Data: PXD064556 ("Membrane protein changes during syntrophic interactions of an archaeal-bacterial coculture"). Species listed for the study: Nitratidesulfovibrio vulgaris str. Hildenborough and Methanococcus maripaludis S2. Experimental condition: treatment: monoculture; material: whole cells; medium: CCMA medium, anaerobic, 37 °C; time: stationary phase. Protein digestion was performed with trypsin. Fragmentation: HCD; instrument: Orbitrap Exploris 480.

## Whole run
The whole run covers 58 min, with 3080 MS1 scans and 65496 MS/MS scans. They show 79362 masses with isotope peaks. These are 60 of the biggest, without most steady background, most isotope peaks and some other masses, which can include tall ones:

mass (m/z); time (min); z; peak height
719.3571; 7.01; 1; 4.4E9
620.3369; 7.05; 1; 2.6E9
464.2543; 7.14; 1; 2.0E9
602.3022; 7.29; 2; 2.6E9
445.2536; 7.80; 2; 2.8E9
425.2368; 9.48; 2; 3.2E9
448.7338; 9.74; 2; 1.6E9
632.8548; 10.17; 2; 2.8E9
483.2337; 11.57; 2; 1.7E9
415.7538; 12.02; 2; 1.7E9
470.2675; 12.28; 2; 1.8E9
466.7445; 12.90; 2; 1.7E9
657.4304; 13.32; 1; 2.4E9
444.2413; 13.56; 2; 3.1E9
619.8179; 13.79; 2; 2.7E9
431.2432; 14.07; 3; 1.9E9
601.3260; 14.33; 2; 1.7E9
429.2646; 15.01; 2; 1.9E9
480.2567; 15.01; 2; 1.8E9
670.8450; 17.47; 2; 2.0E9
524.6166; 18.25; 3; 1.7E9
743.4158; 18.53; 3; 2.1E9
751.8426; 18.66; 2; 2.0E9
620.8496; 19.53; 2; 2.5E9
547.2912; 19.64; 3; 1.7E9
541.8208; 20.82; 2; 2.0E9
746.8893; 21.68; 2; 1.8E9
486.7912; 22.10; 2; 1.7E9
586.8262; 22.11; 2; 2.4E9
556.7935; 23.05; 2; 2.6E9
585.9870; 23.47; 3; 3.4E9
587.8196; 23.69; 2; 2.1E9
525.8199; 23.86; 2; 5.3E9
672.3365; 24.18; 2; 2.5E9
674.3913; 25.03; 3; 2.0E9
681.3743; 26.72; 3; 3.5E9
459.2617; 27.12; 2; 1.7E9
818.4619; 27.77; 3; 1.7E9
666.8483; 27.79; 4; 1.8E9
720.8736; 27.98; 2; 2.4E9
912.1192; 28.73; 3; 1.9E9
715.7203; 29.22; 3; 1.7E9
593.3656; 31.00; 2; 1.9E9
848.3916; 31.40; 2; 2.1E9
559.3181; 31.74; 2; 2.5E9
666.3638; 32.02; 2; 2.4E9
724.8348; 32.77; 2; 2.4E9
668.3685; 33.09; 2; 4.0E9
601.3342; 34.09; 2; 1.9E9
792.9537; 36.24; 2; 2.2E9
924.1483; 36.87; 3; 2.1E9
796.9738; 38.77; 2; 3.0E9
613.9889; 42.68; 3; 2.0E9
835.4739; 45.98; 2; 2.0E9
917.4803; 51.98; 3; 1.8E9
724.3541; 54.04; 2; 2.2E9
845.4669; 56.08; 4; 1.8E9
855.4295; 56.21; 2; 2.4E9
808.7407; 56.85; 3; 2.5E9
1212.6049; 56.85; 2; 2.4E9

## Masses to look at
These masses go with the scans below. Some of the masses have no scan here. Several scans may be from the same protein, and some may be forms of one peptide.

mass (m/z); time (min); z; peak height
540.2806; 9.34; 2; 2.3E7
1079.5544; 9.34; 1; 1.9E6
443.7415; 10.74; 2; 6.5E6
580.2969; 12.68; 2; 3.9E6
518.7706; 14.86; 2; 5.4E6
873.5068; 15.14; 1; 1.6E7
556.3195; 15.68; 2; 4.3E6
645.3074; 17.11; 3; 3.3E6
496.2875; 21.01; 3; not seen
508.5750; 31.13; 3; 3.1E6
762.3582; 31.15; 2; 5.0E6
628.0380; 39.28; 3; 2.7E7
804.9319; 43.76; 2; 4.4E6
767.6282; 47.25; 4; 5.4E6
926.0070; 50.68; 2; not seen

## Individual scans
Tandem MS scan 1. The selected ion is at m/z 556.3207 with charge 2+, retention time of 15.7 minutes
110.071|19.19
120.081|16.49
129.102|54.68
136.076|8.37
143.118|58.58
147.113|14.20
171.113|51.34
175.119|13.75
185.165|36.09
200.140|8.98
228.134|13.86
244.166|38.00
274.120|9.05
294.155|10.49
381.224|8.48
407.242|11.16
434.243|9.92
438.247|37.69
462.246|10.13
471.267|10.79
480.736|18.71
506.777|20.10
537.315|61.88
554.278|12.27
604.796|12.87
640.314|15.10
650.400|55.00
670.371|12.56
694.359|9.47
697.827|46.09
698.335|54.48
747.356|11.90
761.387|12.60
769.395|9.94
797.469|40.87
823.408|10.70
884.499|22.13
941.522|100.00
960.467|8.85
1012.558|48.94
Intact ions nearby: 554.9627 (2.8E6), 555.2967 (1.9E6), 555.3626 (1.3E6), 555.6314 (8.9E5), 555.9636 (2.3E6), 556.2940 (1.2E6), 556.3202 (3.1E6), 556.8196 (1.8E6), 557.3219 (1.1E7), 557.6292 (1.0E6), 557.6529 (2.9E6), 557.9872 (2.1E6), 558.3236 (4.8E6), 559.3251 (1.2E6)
Match: VAGSFIVGHPK (confident)
From: Radical SAM core domain-containing protein (MMP1350, Q6LXK0)
Peak assignments: immonium H = 110.071 | immonium F = 120.081 | y1-18 = 129.102 | a2 = 143.118 | y1 = 147.113 | b2 = 171.113 | a3 = 200.140 | b3 = 228.134 | y2 = 244.166 | int VGH = 294.155 | y3 = 381.224 | int IVGH = 407.242 | y8-17^2 = 434.243 | y4 = 438.247 | y9^2 = 471.267 | y5 = 537.315 | y6 = 650.400 | y7 = 797.469 | y8 = 884.499 | y9 = 941.522 | y10 = 1012.558

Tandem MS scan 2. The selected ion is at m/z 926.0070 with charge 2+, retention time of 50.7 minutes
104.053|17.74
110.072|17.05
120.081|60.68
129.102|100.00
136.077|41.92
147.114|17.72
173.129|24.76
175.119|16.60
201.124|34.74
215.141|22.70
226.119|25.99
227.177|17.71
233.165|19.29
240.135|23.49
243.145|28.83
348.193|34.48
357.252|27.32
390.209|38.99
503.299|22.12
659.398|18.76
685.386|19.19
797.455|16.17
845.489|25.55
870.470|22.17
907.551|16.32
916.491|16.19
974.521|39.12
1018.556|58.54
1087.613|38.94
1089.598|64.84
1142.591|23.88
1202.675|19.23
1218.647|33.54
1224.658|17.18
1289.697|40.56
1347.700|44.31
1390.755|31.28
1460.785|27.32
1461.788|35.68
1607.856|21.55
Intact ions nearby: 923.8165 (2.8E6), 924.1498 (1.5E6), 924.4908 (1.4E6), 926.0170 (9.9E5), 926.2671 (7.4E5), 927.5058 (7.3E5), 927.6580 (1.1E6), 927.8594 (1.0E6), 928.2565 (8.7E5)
Match: NKFIEMIESVSNIIGR with an M+1 precursor (confident)
From: Radical SAM core domain-containing protein (MMP1350, Q6LXK0)
Peak assignments: immonium M = 104.053 | immonium F = 120.081 | y1 = 175.119 | b2-17 = 226.119 | b2 = 243.145 | b3 = 390.209 | b4 = 503.299 | y8 = 845.489 | prec-18^2 = 916.491 | y9 = 974.521 | y10 = 1087.613 | y11 = 1218.647 | y12 = 1347.700 | y13 = 1460.785 | y13 13C = 1461.788 | y14 = 1607.856

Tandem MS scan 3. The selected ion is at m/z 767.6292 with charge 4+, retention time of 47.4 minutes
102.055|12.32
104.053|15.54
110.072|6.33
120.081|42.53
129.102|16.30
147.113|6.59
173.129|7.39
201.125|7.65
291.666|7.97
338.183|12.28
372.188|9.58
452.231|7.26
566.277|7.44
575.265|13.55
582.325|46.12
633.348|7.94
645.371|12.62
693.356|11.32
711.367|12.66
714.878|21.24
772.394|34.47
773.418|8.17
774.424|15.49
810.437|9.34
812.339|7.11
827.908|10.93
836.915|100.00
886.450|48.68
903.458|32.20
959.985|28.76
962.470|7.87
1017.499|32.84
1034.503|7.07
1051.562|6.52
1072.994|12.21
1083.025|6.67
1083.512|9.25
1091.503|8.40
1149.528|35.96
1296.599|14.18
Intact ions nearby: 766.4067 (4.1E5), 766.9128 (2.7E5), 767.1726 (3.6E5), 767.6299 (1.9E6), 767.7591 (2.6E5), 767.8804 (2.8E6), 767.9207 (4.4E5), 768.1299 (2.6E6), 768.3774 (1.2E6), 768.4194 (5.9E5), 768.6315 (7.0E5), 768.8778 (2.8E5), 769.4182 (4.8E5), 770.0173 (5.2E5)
Match: YGLK[Acetyl]ENEARAYDLMLHSEMWKSTPR (unlikely)
From: Radical SAM core domain-containing protein (MMP1350, Q6LXK0), if the peptide is right
Peak assignments: immonium E = 102.055 | immonium M = 104.053 | immonium H = 110.072 | b14^3 = 566.277 | y6 = 774.424 | b17^2 = 1017.499 | y8 = 1034.503 | b18-18^2 = 1072.994

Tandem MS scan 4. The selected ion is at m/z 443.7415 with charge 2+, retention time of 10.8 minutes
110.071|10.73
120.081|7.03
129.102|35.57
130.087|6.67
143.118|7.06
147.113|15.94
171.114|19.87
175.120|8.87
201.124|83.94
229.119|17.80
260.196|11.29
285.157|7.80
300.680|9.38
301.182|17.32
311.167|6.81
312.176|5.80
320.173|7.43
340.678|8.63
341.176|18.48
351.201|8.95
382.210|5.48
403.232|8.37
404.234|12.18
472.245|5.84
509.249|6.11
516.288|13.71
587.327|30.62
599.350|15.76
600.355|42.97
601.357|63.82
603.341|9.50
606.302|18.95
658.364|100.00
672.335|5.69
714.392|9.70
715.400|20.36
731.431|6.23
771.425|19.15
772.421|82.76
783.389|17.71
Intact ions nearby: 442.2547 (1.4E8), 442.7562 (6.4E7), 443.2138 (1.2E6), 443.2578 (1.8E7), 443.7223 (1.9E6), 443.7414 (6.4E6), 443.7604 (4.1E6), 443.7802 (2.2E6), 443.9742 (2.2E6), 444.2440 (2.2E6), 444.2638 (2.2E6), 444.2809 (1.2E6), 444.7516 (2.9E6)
Match: DIAAQNVR (confident)
From: Radical SAM core domain-containing protein (MMP1350, Q6LXK0)
Peak assignments: y1 = 175.120 | a2 = 201.124 | b2 = 229.119 | y4 = 516.288 | y5 = 587.327 | y6 = 658.364
Looks chimeric with: IGNPVNAAK (2+), giving y1 = 147.113 | b2 = 171.114 | b3 = 285.157 | b4 = 382.210 | y4 = 403.232 | y6 = 599.350

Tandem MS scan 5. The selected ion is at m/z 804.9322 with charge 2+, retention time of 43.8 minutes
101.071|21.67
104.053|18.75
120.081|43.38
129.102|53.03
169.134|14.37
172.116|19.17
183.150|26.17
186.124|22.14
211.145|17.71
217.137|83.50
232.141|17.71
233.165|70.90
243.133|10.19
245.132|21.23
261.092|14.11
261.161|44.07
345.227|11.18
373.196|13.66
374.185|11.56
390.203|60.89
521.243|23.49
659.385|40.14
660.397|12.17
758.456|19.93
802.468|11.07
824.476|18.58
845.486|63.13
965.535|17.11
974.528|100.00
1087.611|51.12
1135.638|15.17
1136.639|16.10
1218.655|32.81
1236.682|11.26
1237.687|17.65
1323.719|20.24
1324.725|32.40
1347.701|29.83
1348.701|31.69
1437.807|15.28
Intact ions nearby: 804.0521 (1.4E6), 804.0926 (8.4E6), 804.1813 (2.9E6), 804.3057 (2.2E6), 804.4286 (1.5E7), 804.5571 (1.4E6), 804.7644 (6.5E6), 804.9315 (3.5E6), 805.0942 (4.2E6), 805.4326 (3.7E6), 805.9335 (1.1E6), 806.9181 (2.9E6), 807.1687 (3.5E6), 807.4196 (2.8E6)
Match: FIEMIESVSNIIGR with an M+1 precursor (confident)
From: Radical SAM core domain-containing protein (MMP1350, Q6LXK0)
Peak assignments: immonium M = 104.053 | immonium F = 120.081 | int MI-28 = 217.137 | y2 = 232.141 | a2 = 233.165 | int IE = 243.133 | int MI = 245.132 | int EM = 261.092 | b2 = 261.161 | y3 = 345.227 | b3 = 390.203 | b4 = 521.243 | y6 = 659.385 | y7 = 758.456 | y8 = 845.486 | y9 = 974.528 | y10 = 1087.611 | y11 = 1218.655 | y12 = 1347.701 | y12 13C = 1348.701

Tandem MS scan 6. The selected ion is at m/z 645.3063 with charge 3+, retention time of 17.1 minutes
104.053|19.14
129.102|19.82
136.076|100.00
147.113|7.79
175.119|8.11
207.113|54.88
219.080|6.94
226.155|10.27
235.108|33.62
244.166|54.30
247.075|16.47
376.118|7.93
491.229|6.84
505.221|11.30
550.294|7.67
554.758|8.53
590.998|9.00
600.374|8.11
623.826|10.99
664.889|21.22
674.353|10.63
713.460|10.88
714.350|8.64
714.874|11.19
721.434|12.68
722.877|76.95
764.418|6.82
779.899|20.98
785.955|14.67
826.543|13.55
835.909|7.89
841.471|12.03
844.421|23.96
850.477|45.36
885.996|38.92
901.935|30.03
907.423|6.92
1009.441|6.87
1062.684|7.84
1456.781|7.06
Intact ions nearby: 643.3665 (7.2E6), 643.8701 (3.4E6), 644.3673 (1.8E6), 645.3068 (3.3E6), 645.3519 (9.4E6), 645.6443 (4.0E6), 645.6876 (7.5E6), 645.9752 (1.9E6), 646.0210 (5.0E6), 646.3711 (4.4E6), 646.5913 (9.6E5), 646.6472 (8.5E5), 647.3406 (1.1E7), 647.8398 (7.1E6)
Match: MDENPTFISHNGPYRR (confident)
From: Radical SAM core domain-containing protein (MMP1350, Q6LXK0)
Peak assignments: immonium M = 104.053 | immonium Y = 136.076 | y1 = 175.119 | a2 = 219.080 | b2 = 247.075 | b3 = 376.118 | y9^2 = 550.294 | y10^2 = 623.826 | y11^2 = 674.353 | y12^2 = 722.877 | y13^2 = 779.899 | y14-17^2 = 835.909 | y14^2 = 844.421 | y15^2 = 901.935
Looks chimeric with: YAEEIHEHVIIKEVPK (3+), giving y1 = 147.113 | b2 = 235.108 | y2 = 244.166 | y5 = 600.374 | y6 = 713.460 | y7 = 826.543 | b8 = 1009.441

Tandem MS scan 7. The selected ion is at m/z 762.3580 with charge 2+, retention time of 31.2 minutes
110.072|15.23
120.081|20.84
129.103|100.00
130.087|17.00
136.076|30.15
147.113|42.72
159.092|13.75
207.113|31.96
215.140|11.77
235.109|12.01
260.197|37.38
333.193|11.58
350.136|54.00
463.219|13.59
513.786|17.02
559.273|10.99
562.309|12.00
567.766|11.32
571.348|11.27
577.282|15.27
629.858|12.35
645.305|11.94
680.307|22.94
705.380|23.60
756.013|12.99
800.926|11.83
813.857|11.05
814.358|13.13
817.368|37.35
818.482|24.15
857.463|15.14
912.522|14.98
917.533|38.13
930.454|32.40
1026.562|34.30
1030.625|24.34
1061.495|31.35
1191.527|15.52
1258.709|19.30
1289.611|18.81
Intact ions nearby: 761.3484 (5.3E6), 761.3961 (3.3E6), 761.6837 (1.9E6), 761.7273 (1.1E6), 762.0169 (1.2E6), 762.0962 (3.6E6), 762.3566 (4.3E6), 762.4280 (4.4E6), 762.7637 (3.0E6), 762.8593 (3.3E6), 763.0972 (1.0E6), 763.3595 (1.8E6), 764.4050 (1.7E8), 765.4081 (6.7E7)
Match: AYDLMLHSEMWK (confident)
From: Radical SAM core domain-containing protein (MMP1350, Q6LXK0)
Peak assignments: immonium H = 110.072 | y1-18 = 129.103 | y1-17 = 130.087 | immonium Y = 136.076 | y1 = 147.113 | immonium W = 159.092 | a2 = 207.113 | b2 = 235.109 | y2 = 333.193 | b3 = 350.136 | b4 = 463.219 | y10^2 = 645.305 | y5 = 680.307 | y6 = 817.368 | y7 = 930.454 | y8 = 1061.495 | b10 = 1191.527 | y10 = 1289.611
Looks chimeric with: KVTLELGGNNPMIVLKDSDIK (3+), giving y2 = 260.197 | b5 = 571.348 | y5 = 577.282 | y6 = 705.380 | b9 = 912.522 | y8 = 917.533 | b10 = 1026.562 | y9 = 1030.625 | y11 = 1258.709

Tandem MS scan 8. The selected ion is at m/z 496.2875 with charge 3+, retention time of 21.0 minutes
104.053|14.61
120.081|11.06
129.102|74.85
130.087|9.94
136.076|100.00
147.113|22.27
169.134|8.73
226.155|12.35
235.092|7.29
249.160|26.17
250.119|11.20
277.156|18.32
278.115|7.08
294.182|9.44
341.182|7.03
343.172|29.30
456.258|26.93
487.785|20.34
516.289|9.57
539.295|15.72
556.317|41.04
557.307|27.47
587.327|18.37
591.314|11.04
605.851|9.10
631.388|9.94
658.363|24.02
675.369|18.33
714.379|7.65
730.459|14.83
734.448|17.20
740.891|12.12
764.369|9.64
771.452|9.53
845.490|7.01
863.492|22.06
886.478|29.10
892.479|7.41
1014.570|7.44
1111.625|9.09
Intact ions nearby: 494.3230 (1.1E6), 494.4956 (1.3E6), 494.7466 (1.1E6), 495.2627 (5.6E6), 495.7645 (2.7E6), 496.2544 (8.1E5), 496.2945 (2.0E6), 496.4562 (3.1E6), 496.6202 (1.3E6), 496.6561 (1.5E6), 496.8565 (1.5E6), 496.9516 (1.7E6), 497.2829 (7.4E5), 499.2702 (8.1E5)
Against scan 4, this peptide measures about 600.37 Da heavier. Recurring here: scan 4's y4, y5 and y6.
Match: IYVPKDIAAQNVR (confident)
From: Radical SAM core domain-containing protein (MMP1350, Q6LXK0)
Peak assignments: immonium Y = 136.076 | a2 = 249.160 | b2 = 277.156 | int PKD = 341.182 | y4 = 516.289 | y10^2 = 556.317 | y5 = 587.327 | y11^2 = 605.851 | y6 = 658.363 | y7 = 771.452 | y8 = 886.478 | y9 = 1014.570 | y10 = 1111.625

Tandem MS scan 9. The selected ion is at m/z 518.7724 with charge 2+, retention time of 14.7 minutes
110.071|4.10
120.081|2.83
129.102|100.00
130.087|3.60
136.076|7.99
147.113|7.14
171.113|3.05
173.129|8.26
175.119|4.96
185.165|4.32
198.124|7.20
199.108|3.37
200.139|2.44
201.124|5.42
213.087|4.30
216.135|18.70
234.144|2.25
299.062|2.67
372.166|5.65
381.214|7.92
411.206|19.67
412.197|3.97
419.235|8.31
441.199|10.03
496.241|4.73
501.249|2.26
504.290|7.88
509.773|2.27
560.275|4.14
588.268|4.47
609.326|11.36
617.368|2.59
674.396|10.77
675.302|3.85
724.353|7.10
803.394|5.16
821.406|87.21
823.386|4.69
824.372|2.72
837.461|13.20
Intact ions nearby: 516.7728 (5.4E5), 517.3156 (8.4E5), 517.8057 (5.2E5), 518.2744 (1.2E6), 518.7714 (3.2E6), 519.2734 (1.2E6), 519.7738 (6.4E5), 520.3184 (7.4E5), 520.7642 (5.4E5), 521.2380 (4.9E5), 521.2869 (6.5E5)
Match: SKPDLDFSK (confident)
From: Radical SAM core domain-containing protein (MMP1350, Q6LXK0)
Peak assignments: immonium F = 120.081 | y1-18 = 129.102 | y1-17 = 130.087 | y1 = 147.113 | b2-18 = 198.124 | b2-17 = 199.108 | int PD = 213.087 | b2 = 216.135 | y2 = 234.144 | y3 = 381.214 | y7^2 = 411.206 | int PDLD = 441.199 | y4 = 496.241 | int PDLDF = 588.268 | y5 = 609.326 | int PDLDFS = 675.302 | y6 = 724.353 | b7 = 803.394 | y7 = 821.406

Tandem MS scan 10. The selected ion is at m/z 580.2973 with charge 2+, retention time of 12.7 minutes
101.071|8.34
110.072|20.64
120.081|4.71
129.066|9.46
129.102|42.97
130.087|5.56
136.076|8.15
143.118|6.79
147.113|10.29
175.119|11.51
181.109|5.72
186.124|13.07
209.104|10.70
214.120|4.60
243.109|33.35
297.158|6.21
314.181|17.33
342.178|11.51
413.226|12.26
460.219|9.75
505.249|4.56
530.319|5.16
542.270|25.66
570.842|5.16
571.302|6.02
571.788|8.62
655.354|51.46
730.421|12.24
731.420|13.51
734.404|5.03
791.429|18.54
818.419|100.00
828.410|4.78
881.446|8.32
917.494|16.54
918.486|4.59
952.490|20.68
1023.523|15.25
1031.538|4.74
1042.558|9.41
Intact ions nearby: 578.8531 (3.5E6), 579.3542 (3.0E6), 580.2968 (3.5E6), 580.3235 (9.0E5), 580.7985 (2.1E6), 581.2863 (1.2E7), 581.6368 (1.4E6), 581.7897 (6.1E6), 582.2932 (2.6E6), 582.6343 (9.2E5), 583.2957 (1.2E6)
Match: GANVYIETHR (confident)
From: Radical SAM core domain-containing protein (MMP1350, Q6LXK0)
Peak assignments: a2 = 101.071 | immonium H = 110.072 | b2 = 129.066 | immonium Y = 136.076 | y1 = 175.119 | int NV-28 = 186.124 | int NV = 214.120 | b3 = 243.109 | a4 = 314.181 | b4 = 342.178 | y3 = 413.226 | y4 = 542.270 | prec-17^2 = 571.788 | y5 = 655.354 | y6 = 818.419 | y7 = 917.494 | y8 = 1031.538

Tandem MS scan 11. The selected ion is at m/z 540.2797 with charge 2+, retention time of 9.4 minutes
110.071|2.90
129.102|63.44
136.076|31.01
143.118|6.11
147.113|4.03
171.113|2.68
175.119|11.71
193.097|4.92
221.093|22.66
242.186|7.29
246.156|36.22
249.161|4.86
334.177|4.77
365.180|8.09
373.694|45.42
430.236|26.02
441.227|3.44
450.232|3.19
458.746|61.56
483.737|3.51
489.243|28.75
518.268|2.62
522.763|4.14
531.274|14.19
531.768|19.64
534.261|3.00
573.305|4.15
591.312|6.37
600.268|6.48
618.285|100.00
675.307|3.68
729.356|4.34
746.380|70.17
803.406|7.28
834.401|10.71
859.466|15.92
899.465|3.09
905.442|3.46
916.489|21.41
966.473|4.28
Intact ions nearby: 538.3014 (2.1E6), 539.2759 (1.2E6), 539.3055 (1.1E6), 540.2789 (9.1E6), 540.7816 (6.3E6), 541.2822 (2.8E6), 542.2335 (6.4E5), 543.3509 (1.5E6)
Match: YGLKENEAR (confident)
From: Radical SAM core domain-containing protein (MMP1350, Q6LXK0)
Peak assignments: immonium Y = 136.076 | int GL-28 = 143.118 | int GL = 171.113 | y1 = 175.119 | a2 = 193.097 | b2 = 221.093 | int LK = 242.186 | y2 = 246.156 | b3 = 334.177 | y6-17^2 = 365.180 | y6^2 = 373.694 | y7^2 = 430.236 | y8-17^2 = 450.232 | y8^2 = 458.746 | y4 = 489.243 | prec-18^2 = 531.274 | prec-17^2 = 531.768 | b5-18 = 573.305 | b5 = 591.312 | y5 = 618.285 | y6-17 = 729.356 | y6 = 746.380 | b7 = 834.401 | y7 = 859.466 | y8-17 = 899.465 | b8 = 905.442 | y8 = 916.489

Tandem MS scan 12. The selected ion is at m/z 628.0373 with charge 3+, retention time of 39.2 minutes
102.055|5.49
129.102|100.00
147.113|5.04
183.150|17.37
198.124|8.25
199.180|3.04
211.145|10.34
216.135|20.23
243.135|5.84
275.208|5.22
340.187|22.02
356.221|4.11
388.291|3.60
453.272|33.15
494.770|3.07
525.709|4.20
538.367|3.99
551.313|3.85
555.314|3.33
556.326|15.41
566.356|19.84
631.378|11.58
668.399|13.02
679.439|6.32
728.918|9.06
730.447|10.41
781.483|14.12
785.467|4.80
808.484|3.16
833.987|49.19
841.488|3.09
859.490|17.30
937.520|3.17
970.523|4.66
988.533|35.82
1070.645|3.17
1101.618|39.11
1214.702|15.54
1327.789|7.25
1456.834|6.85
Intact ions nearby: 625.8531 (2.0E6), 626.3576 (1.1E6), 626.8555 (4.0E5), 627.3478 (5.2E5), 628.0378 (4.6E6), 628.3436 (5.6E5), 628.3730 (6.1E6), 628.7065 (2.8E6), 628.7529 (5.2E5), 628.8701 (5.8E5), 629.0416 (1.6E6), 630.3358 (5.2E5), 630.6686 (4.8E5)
Match: SKPIELIIEEVNELKK (confident)
From: Radical SAM core domain-containing protein (MMP1350, Q6LXK0)
Peak assignments: immonium E = 102.055 | y1-18 = 129.102 | y1 = 147.113 | int PI-28 = 183.150 | b2-18 = 198.124 | int PI = 211.145 | b2 = 216.135 | int IE = 243.135 | y2 = 275.208 | int PIE = 340.187 | int IEL = 356.221 | y3 = 388.291 | int PIEL = 453.272 | y8^2 = 494.770 | y9^2 = 551.313 | b5 = 555.314 | y14^3 = 556.326 | int PIELI = 566.356 | y5 = 631.378 | b6 = 668.399 | int PIELII = 679.439 | y12^2 = 728.918 | y6 = 730.447 | b7 = 781.483 | y13^2 = 785.467 | y14^2 = 833.987 | y7 = 859.490 | y8-18 = 970.523 | y8 = 988.533 | y9 = 1101.618 | y10 = 1214.702 | y11 = 1327.789 | y12 = 1456.834

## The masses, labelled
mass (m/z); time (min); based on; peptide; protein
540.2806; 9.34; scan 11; YGLKENEAR; Radical SAM core domain-containing protein (Q6LXK0)
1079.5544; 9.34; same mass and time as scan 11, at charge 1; YGLKENEAR; Radical SAM core domain-containing protein (Q6LXK0)
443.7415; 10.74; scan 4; DIAAQNVR; Radical SAM core domain-containing protein (Q6LXK0)
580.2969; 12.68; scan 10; GANVYIETHR; Radical SAM core domain-containing protein (Q6LXK0)
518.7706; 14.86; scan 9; SKPDLDFSK; Radical SAM core domain-containing protein (Q6LXK0)
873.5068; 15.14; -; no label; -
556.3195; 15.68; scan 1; VAGSFIVGHPK; Radical SAM core domain-containing protein (Q6LXK0)
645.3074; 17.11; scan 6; MDENPTFISHNGPYRR; Radical SAM core domain-containing protein (Q6LXK0)
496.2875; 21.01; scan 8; IYVPKDIAAQNVR; Radical SAM core domain-containing protein (Q6LXK0)
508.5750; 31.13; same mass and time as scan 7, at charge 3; AYDLMLHSEMWK; Radical SAM core domain-containing protein (Q6LXK0)
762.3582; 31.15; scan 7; AYDLMLHSEMWK; Radical SAM core domain-containing protein (Q6LXK0)
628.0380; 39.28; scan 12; SKPIELIIEEVNELKK; Radical SAM core domain-containing protein (Q6LXK0)
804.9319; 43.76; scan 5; FIEMIESVSNIIGR with an M+1 precursor; Radical SAM core domain-containing protein (Q6LXK0)
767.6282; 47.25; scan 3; YGLK[Acetyl]ENEARAYDLMLHSEMWKSTPR (only a guess); Radical SAM core domain-containing protein (Q6LXK0), if the peptide is right
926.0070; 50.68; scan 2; NKFIEMIESVSNIIGR with an M+1 precursor; Radical SAM core domain-containing protein (Q6LXK0)

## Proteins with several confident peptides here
- Scans 1, 2, 4, 5, 6, 7, 8, 9, 10, 11 and 12: 11 peptides of Radical SAM core domain-containing protein (MMP1350, Q6LXK0). These scans cover residues 134-165, 186-201, 226-241, 308-318 and 361-397 of its 437 residues. Scan 3 may belong here too.